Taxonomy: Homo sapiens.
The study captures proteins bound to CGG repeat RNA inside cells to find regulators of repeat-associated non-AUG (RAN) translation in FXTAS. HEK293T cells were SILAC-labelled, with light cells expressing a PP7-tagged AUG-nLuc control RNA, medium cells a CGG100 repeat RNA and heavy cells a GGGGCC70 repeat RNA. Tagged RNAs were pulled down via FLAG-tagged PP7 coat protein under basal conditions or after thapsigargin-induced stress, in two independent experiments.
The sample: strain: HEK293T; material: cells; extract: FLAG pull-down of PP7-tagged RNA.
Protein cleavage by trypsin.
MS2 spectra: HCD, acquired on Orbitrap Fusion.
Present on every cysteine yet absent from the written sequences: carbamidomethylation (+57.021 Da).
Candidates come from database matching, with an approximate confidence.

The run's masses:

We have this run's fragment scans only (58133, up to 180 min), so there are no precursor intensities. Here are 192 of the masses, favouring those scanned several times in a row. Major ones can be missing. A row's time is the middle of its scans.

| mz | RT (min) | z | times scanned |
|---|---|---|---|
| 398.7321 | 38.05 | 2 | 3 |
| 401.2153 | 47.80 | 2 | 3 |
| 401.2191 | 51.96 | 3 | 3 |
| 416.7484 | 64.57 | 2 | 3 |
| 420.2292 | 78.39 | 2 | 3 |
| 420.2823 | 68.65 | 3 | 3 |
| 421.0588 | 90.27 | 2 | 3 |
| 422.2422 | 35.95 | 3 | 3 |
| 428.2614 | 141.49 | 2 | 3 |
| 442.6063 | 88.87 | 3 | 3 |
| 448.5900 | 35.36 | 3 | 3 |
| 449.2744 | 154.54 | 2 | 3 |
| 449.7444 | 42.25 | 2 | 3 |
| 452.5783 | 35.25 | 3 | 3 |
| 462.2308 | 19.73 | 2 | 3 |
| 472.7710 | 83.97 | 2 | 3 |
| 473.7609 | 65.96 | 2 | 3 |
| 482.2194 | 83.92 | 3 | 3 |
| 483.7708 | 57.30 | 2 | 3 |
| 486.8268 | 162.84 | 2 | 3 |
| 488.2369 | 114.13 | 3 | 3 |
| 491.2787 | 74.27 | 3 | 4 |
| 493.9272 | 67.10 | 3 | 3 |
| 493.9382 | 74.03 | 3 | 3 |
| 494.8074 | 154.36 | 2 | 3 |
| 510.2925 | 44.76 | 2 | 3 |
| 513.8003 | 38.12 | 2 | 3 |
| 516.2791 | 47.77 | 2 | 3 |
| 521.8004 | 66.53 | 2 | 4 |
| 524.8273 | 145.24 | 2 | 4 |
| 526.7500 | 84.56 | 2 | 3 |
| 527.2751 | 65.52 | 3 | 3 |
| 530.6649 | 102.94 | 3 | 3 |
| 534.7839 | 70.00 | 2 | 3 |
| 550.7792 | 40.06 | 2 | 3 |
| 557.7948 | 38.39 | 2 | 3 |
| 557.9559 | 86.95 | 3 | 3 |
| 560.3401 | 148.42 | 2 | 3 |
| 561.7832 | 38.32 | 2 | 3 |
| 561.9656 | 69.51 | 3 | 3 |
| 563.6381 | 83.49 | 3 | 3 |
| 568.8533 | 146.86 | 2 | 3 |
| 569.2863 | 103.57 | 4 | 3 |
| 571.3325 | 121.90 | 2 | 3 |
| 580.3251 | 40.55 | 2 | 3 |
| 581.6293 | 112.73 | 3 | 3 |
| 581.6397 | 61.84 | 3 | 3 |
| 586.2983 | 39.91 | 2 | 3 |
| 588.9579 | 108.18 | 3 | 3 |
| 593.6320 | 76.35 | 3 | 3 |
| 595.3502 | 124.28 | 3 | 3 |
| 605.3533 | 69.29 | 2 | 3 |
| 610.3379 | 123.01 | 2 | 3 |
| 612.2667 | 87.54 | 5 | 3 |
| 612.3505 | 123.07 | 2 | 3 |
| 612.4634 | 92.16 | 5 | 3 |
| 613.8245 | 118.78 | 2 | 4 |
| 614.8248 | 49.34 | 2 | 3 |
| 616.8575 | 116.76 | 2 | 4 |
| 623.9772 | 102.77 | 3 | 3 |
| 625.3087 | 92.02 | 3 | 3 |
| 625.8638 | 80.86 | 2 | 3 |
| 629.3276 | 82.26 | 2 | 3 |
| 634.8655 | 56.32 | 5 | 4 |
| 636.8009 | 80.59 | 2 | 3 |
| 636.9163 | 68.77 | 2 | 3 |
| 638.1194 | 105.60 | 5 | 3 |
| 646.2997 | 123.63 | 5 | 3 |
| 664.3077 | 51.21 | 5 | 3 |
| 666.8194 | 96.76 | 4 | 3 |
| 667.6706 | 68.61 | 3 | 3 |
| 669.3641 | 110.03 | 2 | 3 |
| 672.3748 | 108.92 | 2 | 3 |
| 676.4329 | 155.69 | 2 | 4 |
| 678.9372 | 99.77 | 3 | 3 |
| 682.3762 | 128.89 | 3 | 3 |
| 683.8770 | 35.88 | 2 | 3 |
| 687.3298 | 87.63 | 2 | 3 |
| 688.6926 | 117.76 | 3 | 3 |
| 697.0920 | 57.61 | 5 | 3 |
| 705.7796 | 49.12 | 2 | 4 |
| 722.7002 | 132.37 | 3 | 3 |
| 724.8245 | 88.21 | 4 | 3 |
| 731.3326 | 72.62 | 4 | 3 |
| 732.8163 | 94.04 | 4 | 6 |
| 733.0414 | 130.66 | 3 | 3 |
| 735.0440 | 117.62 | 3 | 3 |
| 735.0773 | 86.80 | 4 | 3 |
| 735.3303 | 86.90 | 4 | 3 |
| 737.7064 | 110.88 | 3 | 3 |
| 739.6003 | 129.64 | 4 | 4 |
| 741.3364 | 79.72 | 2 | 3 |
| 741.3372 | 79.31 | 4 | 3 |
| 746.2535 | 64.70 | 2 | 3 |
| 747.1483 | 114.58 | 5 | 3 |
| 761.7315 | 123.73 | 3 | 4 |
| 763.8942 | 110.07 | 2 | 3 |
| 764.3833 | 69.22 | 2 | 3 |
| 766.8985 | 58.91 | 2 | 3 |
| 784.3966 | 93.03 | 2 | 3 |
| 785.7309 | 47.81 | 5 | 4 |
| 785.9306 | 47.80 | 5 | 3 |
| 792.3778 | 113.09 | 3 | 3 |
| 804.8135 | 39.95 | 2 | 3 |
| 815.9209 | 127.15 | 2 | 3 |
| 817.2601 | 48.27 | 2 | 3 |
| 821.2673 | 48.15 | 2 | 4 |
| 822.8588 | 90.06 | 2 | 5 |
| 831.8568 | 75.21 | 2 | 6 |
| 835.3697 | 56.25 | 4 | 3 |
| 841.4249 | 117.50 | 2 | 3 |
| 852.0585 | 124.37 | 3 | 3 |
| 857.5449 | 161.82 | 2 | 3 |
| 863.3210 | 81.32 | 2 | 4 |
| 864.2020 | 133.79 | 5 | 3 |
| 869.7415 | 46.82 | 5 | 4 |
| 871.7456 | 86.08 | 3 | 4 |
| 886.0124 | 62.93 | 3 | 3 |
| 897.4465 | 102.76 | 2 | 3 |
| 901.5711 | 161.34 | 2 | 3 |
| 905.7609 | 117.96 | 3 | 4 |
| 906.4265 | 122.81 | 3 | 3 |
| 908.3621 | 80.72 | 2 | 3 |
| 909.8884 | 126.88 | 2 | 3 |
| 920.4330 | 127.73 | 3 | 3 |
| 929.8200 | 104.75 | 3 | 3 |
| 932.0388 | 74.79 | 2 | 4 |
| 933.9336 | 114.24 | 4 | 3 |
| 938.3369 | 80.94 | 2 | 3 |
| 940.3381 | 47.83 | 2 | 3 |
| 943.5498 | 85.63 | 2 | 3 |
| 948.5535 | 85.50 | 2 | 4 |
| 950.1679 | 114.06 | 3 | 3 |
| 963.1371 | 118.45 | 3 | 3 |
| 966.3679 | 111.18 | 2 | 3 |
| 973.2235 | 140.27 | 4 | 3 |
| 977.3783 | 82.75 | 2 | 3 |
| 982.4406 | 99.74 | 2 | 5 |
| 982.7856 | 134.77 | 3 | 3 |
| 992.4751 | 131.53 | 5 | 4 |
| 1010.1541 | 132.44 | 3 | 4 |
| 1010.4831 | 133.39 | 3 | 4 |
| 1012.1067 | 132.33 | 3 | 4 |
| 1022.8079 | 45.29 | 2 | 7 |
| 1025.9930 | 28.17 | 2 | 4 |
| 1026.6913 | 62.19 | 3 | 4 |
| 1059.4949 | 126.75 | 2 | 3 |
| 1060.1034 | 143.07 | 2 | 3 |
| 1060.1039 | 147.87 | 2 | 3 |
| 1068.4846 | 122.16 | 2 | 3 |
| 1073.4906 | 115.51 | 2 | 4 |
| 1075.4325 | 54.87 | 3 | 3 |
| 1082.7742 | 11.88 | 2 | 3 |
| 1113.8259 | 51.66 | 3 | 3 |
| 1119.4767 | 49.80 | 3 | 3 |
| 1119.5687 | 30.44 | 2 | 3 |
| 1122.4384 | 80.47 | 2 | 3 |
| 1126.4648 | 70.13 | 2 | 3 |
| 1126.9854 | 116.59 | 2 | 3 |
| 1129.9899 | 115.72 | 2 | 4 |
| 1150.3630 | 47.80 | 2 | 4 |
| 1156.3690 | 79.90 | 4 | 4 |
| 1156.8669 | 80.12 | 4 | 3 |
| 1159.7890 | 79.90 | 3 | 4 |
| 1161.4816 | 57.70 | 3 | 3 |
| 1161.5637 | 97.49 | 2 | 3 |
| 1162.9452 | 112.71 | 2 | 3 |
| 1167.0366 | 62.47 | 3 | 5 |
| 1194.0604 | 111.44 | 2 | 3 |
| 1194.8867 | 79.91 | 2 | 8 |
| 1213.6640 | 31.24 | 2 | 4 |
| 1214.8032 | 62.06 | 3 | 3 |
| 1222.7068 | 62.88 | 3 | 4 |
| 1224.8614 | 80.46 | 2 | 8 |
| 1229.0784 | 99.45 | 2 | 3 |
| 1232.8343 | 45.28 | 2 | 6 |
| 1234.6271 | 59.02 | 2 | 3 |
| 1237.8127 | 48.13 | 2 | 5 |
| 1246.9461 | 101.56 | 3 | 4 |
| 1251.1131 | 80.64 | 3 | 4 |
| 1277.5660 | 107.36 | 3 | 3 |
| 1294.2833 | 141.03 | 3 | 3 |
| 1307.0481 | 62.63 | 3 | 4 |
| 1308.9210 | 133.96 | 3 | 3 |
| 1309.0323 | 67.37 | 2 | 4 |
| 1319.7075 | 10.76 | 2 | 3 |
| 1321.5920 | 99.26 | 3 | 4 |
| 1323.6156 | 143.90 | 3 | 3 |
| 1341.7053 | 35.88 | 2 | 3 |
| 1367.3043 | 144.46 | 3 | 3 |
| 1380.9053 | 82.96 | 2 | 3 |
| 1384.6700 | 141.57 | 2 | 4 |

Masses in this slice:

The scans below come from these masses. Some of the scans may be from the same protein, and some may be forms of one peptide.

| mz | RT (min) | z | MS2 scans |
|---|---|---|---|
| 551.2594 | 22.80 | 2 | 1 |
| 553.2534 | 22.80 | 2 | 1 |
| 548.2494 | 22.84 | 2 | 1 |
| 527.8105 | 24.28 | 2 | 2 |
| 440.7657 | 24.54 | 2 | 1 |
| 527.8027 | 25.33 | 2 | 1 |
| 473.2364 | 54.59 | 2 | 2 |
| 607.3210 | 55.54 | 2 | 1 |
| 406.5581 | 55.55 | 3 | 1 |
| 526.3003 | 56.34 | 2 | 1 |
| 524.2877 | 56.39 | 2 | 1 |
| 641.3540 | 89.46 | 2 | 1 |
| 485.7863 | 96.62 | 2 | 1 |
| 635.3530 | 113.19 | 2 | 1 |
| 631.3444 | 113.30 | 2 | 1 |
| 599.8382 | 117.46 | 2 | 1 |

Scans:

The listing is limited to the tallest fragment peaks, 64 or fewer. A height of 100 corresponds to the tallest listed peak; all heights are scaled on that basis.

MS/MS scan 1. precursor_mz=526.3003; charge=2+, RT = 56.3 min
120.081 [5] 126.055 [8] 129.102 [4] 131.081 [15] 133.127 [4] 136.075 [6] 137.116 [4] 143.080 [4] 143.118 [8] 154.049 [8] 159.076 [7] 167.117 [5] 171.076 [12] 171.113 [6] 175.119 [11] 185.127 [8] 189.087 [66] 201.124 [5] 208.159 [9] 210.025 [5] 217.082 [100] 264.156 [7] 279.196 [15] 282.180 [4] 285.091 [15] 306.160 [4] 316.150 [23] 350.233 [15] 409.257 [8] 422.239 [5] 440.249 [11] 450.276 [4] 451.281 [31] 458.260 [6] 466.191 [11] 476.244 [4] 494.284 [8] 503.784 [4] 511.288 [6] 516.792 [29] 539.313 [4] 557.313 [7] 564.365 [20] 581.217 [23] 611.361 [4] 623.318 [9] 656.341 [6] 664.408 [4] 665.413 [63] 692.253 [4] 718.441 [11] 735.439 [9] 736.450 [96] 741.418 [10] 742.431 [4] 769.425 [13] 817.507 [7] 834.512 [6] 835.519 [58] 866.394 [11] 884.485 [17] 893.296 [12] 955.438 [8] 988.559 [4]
Peptide matches:
1. SEVATLTAAGK(+4) (confident)
Ions assigned:
| m/z | ion |
|---|---|
| 217.08 | b2 |
| 736.45 | y8 |
| 189.09 | a2 |
| 665.41 | y7 |
| 835.52 | y9 |
| 451.28 | y5 |
| 316.15 | b3 |
| 564.37 | y6 |
| 350.23 | y4 |
| 279.20 | y3 |
| 718.44 | y8-H2O |
| 208.16 | y2 |
| 143.12 | internal VA-CO |
| 409.26 | y9-H2O++ |
| 817.51 | y9-H2O |
| 171.11 | internal VA |
| 133.13 | y1-H2O |
| 143.08 | internal AA |

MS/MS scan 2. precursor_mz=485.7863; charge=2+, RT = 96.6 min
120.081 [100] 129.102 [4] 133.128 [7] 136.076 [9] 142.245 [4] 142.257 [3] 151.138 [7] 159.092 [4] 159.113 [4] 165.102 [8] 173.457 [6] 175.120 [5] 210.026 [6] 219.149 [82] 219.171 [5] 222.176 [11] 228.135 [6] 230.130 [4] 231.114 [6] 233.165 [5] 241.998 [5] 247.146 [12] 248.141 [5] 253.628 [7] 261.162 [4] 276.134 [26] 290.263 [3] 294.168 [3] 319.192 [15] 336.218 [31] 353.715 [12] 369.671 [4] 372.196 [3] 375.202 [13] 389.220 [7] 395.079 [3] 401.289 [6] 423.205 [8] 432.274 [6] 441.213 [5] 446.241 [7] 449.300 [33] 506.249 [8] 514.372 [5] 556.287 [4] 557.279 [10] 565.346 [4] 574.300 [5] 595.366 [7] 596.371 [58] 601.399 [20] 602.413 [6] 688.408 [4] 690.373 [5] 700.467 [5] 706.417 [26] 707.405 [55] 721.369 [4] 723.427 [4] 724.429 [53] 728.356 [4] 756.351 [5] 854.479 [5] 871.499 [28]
Peptide matches:
1. VFQFLNAK(+4) (confident)
Ions assigned:
| m/z | ion |
|---|---|
| 120.08 | Imm-F |
| 219.15 | a2 |
| 596.37 | y5 |
| 707.41 | y6-NH3 |
| 724.43 | y6 |
| 449.30 | y4 |
| 336.22 | y3 |
| 871.50 | y7 |
| 276.13 | internal FQ |
| 319.19 | y3-NH3 |
| 375.20 | b3 |
| 247.15 | b2 |
| 222.18 | y2 |
| 423.21 | internal FQF |
| 446.24 | internal FLNA |
| 389.22 | internal QFL |
| 151.14 | y1 |
| 133.13 | y1-H2O |
| 228.14 | internal LN |
| 432.27 | y4-NH3 |
| 248.14 | internal FQ-CO |
| 233.17 | internal FL-CO |
| 854.48 | y7-NH3 |
| 261.16 | internal FL |

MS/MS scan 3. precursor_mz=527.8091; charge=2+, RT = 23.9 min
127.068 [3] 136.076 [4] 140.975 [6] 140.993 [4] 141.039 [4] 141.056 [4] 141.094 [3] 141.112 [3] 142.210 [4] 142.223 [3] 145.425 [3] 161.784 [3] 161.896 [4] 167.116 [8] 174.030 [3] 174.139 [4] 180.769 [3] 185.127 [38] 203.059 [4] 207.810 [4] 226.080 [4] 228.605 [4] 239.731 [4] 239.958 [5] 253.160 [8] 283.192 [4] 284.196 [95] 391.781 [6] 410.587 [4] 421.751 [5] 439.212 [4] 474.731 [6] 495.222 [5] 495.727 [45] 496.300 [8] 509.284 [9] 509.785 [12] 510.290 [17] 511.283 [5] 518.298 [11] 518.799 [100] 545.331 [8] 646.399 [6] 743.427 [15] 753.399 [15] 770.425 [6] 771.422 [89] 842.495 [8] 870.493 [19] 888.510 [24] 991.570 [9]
Peptide matches:
1. R(+10)NQK(+8)PEVR(+10) (confident)
Ions assigned:
| m/z | ion |
|---|---|
| 518.80 | precursor-H2O++ |
| 284.20 | y2 |
| 771.42 | b6 |
| 185.13 | y1 |
| 888.51 | y7 |
| 870.49 | b7 |
| 510.29 | y4 |
| 743.43 | a6 |
| 545.33 | b4 |
| 167.12 | y1-H2O |
| 842.50 | a7 |
| 646.40 | y5 |

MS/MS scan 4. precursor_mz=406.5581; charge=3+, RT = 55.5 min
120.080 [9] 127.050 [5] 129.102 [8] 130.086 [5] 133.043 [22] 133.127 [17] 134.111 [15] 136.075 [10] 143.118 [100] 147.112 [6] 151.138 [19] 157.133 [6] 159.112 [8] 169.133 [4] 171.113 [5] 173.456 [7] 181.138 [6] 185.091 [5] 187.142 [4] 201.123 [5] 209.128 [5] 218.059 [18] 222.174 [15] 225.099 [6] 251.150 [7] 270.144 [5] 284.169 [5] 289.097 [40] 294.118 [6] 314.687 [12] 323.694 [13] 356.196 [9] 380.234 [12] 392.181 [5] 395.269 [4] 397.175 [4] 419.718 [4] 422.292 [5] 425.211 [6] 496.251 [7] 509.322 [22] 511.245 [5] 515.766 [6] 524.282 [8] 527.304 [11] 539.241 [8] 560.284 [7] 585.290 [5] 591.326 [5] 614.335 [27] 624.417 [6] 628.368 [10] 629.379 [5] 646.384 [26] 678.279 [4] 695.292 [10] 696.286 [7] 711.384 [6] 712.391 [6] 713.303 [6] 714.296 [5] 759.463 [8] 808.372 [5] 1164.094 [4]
Peptide matches:
1. GLCGAIHSSIAK(+4) (confident)
Ions assigned:
| m/z | ion |
|---|---|
| 143.12 | a2 |
| 289.10 | internal CGA |
| 646.38 | y6 |
| 133.04 | Imm-C(cam) |
| 509.32 | y5 |
| 151.14 | y1 |
| 218.06 | internal CG |
| 133.13 | y1-H2O |
| 134.11 | y1-NH3 |
| 222.17 | y2 |
| 323.69 | y6++ |
| 380.23 | y7++ |
| 314.69 | y6-H2O++ |
| 628.37 | y6-H2O |
| 759.46 | y7 |
| 524.28 | y10++ |
| 251.15 | internal IH |
| 425.21 | internal IHSS |
| 515.77 | y10-NH3++ |
| 225.10 | internal HS |
| 422.29 | y4 |
| 171.11 | b2 |
| 201.12 | internal SI |

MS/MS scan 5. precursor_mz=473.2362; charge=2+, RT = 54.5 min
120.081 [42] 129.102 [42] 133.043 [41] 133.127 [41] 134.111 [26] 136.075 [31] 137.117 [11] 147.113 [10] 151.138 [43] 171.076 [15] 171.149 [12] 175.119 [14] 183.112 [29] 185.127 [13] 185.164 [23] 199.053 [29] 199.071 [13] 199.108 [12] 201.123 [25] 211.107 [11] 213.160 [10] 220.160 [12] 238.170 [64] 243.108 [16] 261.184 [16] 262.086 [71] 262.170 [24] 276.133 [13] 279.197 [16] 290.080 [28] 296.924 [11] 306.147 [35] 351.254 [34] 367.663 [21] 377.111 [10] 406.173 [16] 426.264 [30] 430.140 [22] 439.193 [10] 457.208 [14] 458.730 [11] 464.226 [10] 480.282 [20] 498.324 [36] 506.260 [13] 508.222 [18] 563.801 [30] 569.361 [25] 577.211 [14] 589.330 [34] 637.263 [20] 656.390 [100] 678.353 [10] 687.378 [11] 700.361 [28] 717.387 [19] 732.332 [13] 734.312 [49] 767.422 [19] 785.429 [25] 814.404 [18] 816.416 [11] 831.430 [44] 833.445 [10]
Peptide matches:
1. CESAFLSK(+4) (confident)
Ions assigned:
| m/z | ion |
|---|---|
| 656.39 | y6 |
| 262.09 | a2 |
| 238.17 | y2 |
| 151.14 | y1 |
| 120.08 | Imm-F |
| 133.13 | y1-H2O |
| 133.04 | a1 |
| 498.32 | y4 |
| 351.25 | y3 |
| 183.11 | internal LS-H2O |
| 290.08 | b2 |
| 134.11 | y1-NH3 |
| 201.12 | internal LS |
| 785.43 | y7 |
| 569.36 | y5 |
| 430.14 | b4-H2O |
| 767.42 | y7-H2O |
| 577.21 | b5-H2O |
| 220.16 | y2-H2O |
| 377.11 | b3 |
| 464.23 | precursor-H2O++ |

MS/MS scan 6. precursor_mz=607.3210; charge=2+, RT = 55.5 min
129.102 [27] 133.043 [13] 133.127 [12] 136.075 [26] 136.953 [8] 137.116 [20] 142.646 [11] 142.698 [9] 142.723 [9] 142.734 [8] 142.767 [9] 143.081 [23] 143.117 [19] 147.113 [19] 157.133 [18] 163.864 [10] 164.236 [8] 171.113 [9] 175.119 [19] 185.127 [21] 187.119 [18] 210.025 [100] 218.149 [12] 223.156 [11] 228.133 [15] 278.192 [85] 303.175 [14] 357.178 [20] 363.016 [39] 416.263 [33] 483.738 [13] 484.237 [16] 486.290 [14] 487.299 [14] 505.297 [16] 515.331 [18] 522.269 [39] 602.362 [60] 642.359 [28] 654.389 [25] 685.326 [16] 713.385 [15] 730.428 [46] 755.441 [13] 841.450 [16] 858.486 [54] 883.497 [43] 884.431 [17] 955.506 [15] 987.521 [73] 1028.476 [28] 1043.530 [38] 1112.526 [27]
Against scan 4, the neutral mass is about 4.03 Da lighter. Shared peaks include that scan's b2. Moved by the same mass: that scan's y1 to 147.11, y2 to 218.15, y5 to 505.30, y6 to 642.36, y7 to 755.44.
Peptide matches:
1. GLCGAIHSSIAK (confident)
Ions assigned:
| m/z | ion |
|---|---|
| 883.50 | y9 |
| 522.27 | y10++ |
| 1043.53 | y10 |
| 642.36 | y6 |
| 129.10 | y1-H2O |
| 147.11 | y1 |
| 143.12 | a2 |
| 505.30 | y5 |
| 133.04 | Imm-C(cam) |
| 755.44 | y7 |
| 218.15 | y2 |
| 171.11 | b2 |
Another precursor seems to contribute: LNEQQSVLQR [z=2] - y1 175.12, b2 228.13, b3 357.18, y3 416.26, y4 515.33, y5 602.36, y8 987.52

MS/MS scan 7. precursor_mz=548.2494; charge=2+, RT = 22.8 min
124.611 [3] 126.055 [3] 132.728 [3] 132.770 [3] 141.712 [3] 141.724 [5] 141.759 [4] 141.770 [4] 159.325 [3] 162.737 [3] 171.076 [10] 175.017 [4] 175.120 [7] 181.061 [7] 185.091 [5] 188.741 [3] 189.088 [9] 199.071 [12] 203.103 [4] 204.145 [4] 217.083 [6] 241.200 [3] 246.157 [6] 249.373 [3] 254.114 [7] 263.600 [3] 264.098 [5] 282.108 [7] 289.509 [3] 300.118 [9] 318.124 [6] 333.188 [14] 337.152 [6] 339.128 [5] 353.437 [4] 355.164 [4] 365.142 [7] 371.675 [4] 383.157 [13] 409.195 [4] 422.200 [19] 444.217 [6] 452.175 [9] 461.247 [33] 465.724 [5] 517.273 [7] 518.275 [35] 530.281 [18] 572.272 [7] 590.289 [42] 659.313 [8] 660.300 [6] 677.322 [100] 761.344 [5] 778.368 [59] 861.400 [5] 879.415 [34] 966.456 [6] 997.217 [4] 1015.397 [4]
Peptide matches:
1. ESTTSEQSAR (confident)
Ions assigned:
| m/z | ion |
|---|---|
| 677.32 | y6 |
| 778.37 | y7 |
| 590.29 | y5 |
| 879.42 | y8 |
| 461.25 | y4 |
| 333.19 | y3 |
| 199.07 | b2-H2O |
| 300.12 | b3-H2O |
| 189.09 | a2 |
| 659.31 | y6-H2O |
| 572.27 | y5-H2O |
| 175.12 | y1 |
| 318.12 | b3 |
| 217.08 | b2 |
| 660.30 | y6-NH3 |
| 966.46 | y9 |
| 444.22 | y4-NH3 |
| 246.16 | y2 |
| 185.09 | internal TT-H2O |
| 861.40 | y8-H2O |
| 761.34 | y7-NH3 |
| 203.10 | internal TT |

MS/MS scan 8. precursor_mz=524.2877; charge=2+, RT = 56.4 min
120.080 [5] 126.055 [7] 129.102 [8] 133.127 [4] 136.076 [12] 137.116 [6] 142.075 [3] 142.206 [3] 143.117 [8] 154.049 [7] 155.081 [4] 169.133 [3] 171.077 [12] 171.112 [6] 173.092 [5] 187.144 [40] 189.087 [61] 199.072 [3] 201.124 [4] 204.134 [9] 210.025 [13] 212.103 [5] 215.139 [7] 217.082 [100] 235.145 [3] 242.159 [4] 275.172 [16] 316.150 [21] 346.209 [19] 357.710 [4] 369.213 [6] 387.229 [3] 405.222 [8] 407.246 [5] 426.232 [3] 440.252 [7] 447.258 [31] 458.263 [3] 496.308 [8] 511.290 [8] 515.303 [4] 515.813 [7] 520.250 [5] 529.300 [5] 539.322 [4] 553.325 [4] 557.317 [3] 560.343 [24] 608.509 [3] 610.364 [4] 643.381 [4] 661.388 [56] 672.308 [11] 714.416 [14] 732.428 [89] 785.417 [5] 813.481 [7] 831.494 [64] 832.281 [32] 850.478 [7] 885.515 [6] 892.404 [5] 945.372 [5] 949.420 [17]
Against scan 1, this peptide measures about 4.03 Da lighter. Shared peaks include scan 1's b2 and b3. Moved by the same mass: scan 1's y2 to 204.13, y3 to 275.17, y4 to 346.21, y5 to 447.26, y6 to 560.34.
Peptide matches:
1. SEVATLTAAGK (confident)
Ions assigned:
| m/z | ion |
|---|---|
| 217.08 | b2 |
| 732.43 | y8 |
| 831.49 | y9 |
| 189.09 | a2 |
| 661.39 | y7 |
| 187.14 | internal TL-CO |
| 447.26 | y5 |
| 560.34 | y6 |
| 316.15 | b3 |
| 346.21 | y4 |
| 275.17 | y3 |
| 714.42 | y8-H2O |
| 204.13 | y2 |
| 129.10 | y1-H2O |
| 143.12 | internal VA-CO |
| 813.48 | y9-H2O |
| 215.14 | internal TL |
| 171.11 | internal VA |
| 407.25 | y9-H2O++ |
| 173.09 | internal AT |
| 357.71 | y8-H2O++ |
| 643.38 | y7-H2O |
| 155.08 | internal AT-H2O |
| 199.07 | b2-H2O |

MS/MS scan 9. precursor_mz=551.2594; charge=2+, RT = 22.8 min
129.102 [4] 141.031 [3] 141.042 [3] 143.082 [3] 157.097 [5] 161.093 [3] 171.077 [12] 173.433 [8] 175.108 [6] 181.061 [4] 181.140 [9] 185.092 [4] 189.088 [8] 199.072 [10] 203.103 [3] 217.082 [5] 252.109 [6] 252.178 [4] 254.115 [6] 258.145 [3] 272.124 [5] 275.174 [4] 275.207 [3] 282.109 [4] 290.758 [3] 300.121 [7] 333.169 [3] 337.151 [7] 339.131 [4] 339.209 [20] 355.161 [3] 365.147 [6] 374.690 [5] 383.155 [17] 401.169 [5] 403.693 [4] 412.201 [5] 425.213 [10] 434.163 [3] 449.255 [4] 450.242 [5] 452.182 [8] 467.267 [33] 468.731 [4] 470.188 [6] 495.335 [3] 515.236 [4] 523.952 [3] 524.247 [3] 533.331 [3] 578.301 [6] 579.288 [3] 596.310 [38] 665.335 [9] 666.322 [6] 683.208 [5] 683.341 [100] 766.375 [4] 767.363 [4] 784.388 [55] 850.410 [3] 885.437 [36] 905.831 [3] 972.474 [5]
Relative to scan 7, the neutral mass is about 6.02 Da heavier. Recurring here: that scan's b2. Moved by the same mass: scan 7's y1 to 181.14, y2 to 252.18, y3 to 339.21, y4 to 467.27, y5 to 596.31.
Peptide matches:
1. ESTTSEQSAR(+6) (confident)
Ions assigned:
| m/z | ion |
|---|---|
| 683.34 | y6 |
| 784.39 | y7 |
| 596.31 | y5 |
| 885.44 | y8 |
| 467.27 | y4 |
| 339.21 | y3 |
| 199.07 | b2-H2O |
| 181.14 | y1 |
| 665.34 | y6-H2O |
| 189.09 | a2 |
| 300.12 | b3-H2O |
| 666.32 | y6-NH3 |
| 175.11 | internal TT-CO |
| 578.30 | y5-H2O |
| 217.08 | b2 |
| 972.47 | y9 |
| 401.17 | b4-H2O |
| 450.24 | y4-NH3 |
| 185.09 | internal TT-H2O |
| 449.26 | y4-H2O |
| 766.38 | y7-H2O |
| 252.18 | y2 |
| 767.36 | y7-NH3 |
| 579.29 | y5-NH3 |
| 333.17 | y6-H2O++ |
| 203.10 | internal TT |

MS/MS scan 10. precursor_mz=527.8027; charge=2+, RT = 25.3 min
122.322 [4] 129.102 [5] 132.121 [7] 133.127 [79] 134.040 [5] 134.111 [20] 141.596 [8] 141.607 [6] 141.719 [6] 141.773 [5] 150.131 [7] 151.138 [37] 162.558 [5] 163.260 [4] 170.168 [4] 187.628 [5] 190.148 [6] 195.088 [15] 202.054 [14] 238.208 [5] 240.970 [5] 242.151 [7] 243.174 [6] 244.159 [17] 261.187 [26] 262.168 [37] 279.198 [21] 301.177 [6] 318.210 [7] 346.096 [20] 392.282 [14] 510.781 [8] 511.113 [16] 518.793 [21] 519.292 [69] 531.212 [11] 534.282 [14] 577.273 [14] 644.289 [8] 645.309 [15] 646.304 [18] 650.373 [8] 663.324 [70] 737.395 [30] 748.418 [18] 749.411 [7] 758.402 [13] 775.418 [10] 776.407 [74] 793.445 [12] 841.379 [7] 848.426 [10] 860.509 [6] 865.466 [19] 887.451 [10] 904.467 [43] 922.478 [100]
Peptide matches:
1. K(+4)GQSEEIQK(+4) (confident)
Ions assigned:
| m/z | ion |
|---|---|
| 922.48 | y8 |
| 133.13 | y1-H2O |
| 776.41 | b7 |
| 663.32 | b6 |
| 519.29 | precursor-NH3++ |
| 904.47 | b8 |
| 262.17 | y2-NH3 |
| 151.14 | y1 |
| 737.40 | y6 |
| 261.19 | y2-H2O |
| 279.20 | y2 |
| 518.79 | precursor-H2O++ |
| 134.11 | y1-NH3 |
| 865.47 | y7 |
| 646.30 | b6-NH3 |
| 748.42 | a7 |
| 645.31 | b6-H2O |
| 392.28 | y3 |
| 534.28 | b5 |
| 758.40 | b7-H2O |
| 887.45 | b8-NH3 |
| 848.43 | y7-NH3 |
| 650.37 | y5 |
| 242.15 | internal IQ |
| 318.21 | b3 |
| 301.18 | b3-NH3 |
| 190.15 | b2 |

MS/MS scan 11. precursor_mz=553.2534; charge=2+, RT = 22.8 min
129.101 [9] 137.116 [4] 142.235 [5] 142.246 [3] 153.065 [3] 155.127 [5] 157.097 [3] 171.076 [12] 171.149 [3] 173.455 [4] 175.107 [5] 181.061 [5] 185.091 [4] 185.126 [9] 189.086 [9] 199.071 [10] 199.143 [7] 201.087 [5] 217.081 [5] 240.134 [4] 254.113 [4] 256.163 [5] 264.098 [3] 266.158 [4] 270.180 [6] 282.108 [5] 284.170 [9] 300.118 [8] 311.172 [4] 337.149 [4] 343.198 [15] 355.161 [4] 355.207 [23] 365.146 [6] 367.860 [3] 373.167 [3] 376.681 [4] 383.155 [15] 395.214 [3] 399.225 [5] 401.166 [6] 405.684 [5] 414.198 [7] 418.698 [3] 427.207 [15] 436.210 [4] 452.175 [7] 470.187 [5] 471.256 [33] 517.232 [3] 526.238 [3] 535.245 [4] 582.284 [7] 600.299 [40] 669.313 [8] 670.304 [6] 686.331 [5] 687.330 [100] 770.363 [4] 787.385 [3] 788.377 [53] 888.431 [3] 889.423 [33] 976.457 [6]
Relative to scan 7, the neutral mass is about 10.01 Da heavier. Recurring here: scan 7's b2. Moved by the same mass: scan 7's y1 to 185.13, y2 to 256.16, y3 to 343.20, y4 to 471.26, y5 to 600.30.
Peptide matches:
1. ESTTSEQSAR(+10) (confident)
Ions assigned:
| m/z | ion |
|---|---|
| 687.33 | y6 |
| 788.38 | y7 |
| 600.30 | y5 |
| 889.42 | y8 |
| 471.26 | y4 |
| 343.20 | y3 |
| 199.07 | b2-H2O |
| 189.09 | a2 |
| 185.13 | y1 |
| 669.31 | y6-H2O |
| 300.12 | b3-H2O |
| 582.28 | y5-H2O |
| 401.17 | b4-H2O |
| 976.46 | y9 |
| 670.30 | y6-NH3 |
| 256.16 | y2 |
| 217.08 | b2 |
| 436.21 | y8-H2O++ |
| 770.36 | y7-H2O |

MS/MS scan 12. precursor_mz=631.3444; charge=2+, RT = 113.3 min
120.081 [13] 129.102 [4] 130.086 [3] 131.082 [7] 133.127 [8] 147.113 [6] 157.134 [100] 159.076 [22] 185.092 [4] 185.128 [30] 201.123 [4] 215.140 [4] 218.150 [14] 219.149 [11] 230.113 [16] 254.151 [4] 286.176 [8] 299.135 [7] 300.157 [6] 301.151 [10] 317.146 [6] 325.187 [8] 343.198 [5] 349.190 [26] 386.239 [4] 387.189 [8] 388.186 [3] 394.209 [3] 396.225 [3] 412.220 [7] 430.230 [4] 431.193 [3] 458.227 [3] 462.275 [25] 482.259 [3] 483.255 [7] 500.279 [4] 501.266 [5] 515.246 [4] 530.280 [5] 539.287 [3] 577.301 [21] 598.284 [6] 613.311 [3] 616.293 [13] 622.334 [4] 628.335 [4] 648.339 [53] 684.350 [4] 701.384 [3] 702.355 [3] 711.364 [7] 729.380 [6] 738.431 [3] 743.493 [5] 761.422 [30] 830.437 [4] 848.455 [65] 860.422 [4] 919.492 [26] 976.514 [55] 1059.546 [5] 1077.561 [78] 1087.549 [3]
Peptide matches:
1. AITGASLADIMAK (confident)
Ions assigned:
| m/z | ion |
|---|---|
| 157.13 | a2 |
| 1077.56 | y11 |
| 848.46 | y8 |
| 976.51 | y10 |
| 648.34 | y6 |
| 185.13 | b2 |
| 761.42 | y7 |
| 349.19 | y3 |
| 919.49 | y9 |
| 462.28 | y4 |
| 159.08 | internal TG |
| 577.30 | y5 |
| 230.11 | internal TGA |
| 218.15 | y2 |
| 286.18 | b3 |
| 387.19 | internal SLAD |
| 325.19 | b4-H2O |
| 483.26 | b6-H2O |
| 131.08 | internal TG-CO |
| 147.11 | y1 |
| 300.16 | internal LAD |
| 317.15 | internal TGAS |
| 530.28 | y11-H2O++ |
| 501.27 | b6 |
| 343.20 | b4 |
| 1059.55 | y11-H2O |
| 215.14 | internal IT |
| 622.33 | precursor-H2O++ |
| 830.44 | y8-H2O |
| 129.10 | y1-H2O |
| 201.12 | y2-NH3 |
| 431.19 | internal ADIM |
| 396.23 | b5-H2O |
| 539.29 | y11++ |
| 130.09 | y1-NH3 |

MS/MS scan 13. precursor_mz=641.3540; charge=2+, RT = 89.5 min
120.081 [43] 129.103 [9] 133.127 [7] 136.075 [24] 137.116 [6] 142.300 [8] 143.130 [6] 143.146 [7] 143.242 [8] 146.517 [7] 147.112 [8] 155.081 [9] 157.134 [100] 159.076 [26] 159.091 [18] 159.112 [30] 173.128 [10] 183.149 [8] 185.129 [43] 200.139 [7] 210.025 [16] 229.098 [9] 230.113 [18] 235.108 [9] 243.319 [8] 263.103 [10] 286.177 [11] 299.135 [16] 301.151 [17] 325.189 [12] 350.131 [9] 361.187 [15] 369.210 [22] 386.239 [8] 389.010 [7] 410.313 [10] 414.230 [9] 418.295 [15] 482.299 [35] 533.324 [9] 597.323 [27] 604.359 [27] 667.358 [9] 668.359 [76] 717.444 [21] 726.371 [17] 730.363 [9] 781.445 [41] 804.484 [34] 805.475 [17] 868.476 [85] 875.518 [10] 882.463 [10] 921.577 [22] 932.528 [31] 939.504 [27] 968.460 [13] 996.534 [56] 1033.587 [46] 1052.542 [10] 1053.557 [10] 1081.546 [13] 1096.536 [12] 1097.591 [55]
Compared with scan 12, this peptide measures about 20.02 Da heavier. The peaks in common include that scan's b2 and b3. Moved by the same mass: scan 12's y3 to 369.21, y4 to 482.30, y5 to 597.32, y6 to 668.36, y7 to 781.45.
Peptide matches:
1. AITGASLADIM(ox)AK(+4) (confident)
Ions assigned:
| m/z | ion |
|---|---|
| 157.13 | a2 |
| 868.48 | y8 |
| 668.36 | y6 |
| 996.53 | y10 |
| 1097.59 | y11 |
| 1033.59 | y11-CH4SO |
| 185.13 | b2 |
| 781.45 | y7 |
| 482.30 | y4 |
| 604.36 | y6-CH4SO |
| 939.50 | y9 |
| 597.32 | y5 |
| 159.08 | internal TG |
| 369.21 | y3 |
| 717.44 | y7-CH4SO |
| 230.11 | internal TGA |
| 418.30 | y4-CH4SO |
| 325.19 | b4-H2O |
| 286.18 | b3 |
| 875.52 | y9-CH4SO |
| 533.32 | y5-CH4SO |
| 133.13 | y1-H2O |

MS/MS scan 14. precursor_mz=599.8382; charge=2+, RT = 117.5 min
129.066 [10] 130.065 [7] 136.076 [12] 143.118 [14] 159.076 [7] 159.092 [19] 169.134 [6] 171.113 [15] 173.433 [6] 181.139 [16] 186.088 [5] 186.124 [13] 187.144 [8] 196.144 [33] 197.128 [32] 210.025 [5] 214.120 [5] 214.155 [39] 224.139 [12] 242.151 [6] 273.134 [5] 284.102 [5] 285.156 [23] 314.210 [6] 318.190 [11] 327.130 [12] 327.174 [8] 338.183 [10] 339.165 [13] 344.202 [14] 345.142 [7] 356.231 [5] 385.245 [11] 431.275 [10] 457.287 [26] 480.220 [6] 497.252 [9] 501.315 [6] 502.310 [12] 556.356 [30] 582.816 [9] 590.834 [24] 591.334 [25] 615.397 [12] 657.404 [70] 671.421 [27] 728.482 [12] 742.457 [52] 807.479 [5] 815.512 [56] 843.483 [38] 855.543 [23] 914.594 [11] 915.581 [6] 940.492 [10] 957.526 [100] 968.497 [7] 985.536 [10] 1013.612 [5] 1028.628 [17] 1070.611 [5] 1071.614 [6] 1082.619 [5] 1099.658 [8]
Peptide matches:
1. QINWTVLYR(+6) (confident)
Ions assigned:
| m/z | ion |
|---|---|
| 957.53 | y7 |
| 657.40 | y5 |
| 214.16 | a2 |
| 843.48 | y6 |
| 556.36 | y4 |
| 457.29 | y3 |
| 591.33 | precursor-H2O++ M+1 |
| 590.83 | precursor-H2O++ |
| 159.09 | Imm-W |
| 181.14 | y1 |
| 344.20 | y2 |
| 339.17 | b3-NH3 |
| 224.14 | b2-H2O |
| 136.08 | Imm-Y |
| 940.49 | y7-NH3 |
| 338.18 | b3-H2O |
| 327.17 | y2-NH3 |
| 242.15 | b2 |
| 1071.61 | y8 M+1 |
| 314.21 | internal TVL |
| 1070.61 | y8 |

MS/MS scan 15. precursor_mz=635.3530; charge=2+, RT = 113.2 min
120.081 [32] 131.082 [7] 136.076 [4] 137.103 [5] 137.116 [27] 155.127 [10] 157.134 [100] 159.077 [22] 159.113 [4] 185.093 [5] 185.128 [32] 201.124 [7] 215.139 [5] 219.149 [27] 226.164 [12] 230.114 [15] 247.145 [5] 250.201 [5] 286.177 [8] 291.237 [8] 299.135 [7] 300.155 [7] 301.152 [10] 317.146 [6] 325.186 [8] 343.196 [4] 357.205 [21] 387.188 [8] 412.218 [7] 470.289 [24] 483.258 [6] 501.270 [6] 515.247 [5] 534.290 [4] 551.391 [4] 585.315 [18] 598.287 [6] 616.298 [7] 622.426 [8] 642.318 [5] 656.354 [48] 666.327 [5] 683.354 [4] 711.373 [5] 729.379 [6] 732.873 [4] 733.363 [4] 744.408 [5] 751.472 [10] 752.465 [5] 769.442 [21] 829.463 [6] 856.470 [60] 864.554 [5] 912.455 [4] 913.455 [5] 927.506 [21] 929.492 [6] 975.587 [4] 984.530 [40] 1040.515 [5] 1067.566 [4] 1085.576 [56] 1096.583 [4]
Compared with scan 12, this peptide measures about 8.02 Da heavier. Recurring here: scan 12's b2, b3, b4 and b6. Shifted by that mass: scan 12's y1 to 155.13, y2 to 226.16, y3 to 357.21, y4 to 470.29, y5 to 585.32.
Peptide matches:
1. AITGASLADIMAK(+8) (confident)
Ions assigned:
| m/z | ion |
|---|---|
| 157.13 | a2 |
| 856.47 | y8 |
| 1085.58 | y11 |
| 656.35 | y6 |
| 984.53 | y10 |
| 185.13 | b2 |
| 137.12 | y1-H2O |
| 470.29 | y4 |
| 159.08 | internal TG |
| 769.44 | y7 |
| 927.51 | y9 |
| 357.21 | y3 |
| 585.32 | y5 |
| 230.11 | internal TGA |
| 226.16 | y2 |
| 155.13 | y1 |
| 325.19 | b4-H2O |
| 286.18 | b3 |
| 387.19 | internal SLAD |
| 201.12 | internal SL |
| 300.16 | internal LAD |
| 131.08 | internal TG-CO |
| 483.26 | b6-H2O |
| 317.15 | internal TGAS |
| 501.27 | b6 |
| 215.14 | internal IT |
| 343.20 | b4 |
| 534.29 | y11-H2O++ |
| 1067.57 | y11-H2O |

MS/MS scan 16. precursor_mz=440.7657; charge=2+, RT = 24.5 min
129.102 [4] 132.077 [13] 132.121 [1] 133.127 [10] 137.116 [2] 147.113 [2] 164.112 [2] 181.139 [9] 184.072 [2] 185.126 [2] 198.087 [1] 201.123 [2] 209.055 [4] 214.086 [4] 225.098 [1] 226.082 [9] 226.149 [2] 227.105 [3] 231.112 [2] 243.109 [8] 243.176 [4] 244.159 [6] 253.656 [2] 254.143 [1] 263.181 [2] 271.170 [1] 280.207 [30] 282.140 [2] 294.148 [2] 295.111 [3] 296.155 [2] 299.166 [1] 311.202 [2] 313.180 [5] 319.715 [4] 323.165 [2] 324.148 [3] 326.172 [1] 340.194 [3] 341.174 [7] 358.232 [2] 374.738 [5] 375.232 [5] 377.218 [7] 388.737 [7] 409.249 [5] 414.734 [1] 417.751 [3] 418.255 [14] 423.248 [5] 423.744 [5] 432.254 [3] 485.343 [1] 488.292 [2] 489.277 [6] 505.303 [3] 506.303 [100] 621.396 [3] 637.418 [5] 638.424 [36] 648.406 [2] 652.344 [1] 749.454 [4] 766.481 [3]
Peptide matches:
1. NQK(+4)PEVR(+6) (confident)
Ions assigned:
| m/z | ion |
|---|---|
| 506.30 | y4 |
| 638.42 | y5 |
| 280.21 | y2 |
| 181.14 | y1 |
| 226.08 | b2-NH3 |
| 243.11 | b2 |
| 489.28 | y4-NH3 |
| 375.23 | b3 |
| 374.74 | y6-H2O++ |
| 409.25 | y3 |
| 749.45 | y6-NH3 |
| 319.72 | y5++ |
| 432.25 | precursor-NH3++ |
| 621.40 | y5-NH3 |
| 766.48 | y6 |
| 311.20 | y5-NH3++ |
| 253.66 | y4++ |
| 488.29 | y4-H2O |
| 263.18 | y2-NH3 |
| 164.11 | y1-NH3 |
| 326.17 | internal PEV |
| 225.10 | b2-H2O |

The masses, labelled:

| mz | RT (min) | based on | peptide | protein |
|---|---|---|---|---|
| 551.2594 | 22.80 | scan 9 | ESTTSEQSAR(+6) | ATP5F1C |
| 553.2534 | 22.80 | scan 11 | ESTTSEQSAR(+10) | ATP5F1C |
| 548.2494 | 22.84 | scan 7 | ESTTSEQSAR | ATP5F1C |
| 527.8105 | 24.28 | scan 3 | R(+10)NQK(+8)PEVR(+10) | RPL24 |
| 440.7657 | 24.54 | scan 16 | NQK(+4)PEVR(+6) | RPL24 |
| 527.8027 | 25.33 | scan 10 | K(+4)GQSEEIQK(+4) | RPL24 |
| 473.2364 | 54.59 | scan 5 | CESAFLSK(+4) | RPL24 |
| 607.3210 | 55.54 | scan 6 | GLCGAIHSSIAK | ATP5F1C |
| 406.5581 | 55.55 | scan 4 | GLCGAIHSSIAK(+4) | ATP5F1C |
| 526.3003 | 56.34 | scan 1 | SEVATLTAAGK(+4) | ATP5F1C |
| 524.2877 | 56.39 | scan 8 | SEVATLTAAGK | ATP5F1C |
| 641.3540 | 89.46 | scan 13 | AITGASLADIM(ox)AK(+4) | RPL24 |
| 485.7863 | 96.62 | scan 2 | VFQFLNAK(+4) | RPL24 |
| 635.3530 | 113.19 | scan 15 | AITGASLADIMAK(+8) | RPL24 |
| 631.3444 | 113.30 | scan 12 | AITGASLADIMAK | RPL24 |
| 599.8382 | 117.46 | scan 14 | QINWTVLYR(+6) | RPL24 |

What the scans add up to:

- Scans 1, 4, 6, 7, 8, 9 and 11: 3 peptides of ATP synthase F(1) complex subunit gamma, mitochondrial (ATP5F1C, P36542). These scans cover residues 101-112, 116-126 and 244-253 of its 298 residues.
- Scans 2, 3, 5, 10, 12, 13, 14, 15 and 16: 7 peptides of Large ribosomal subunit protein eL24 (RPL24, P83731). These scans cover residues 28-43, 48-56, 61-69 and 81-101 of its 157 residues.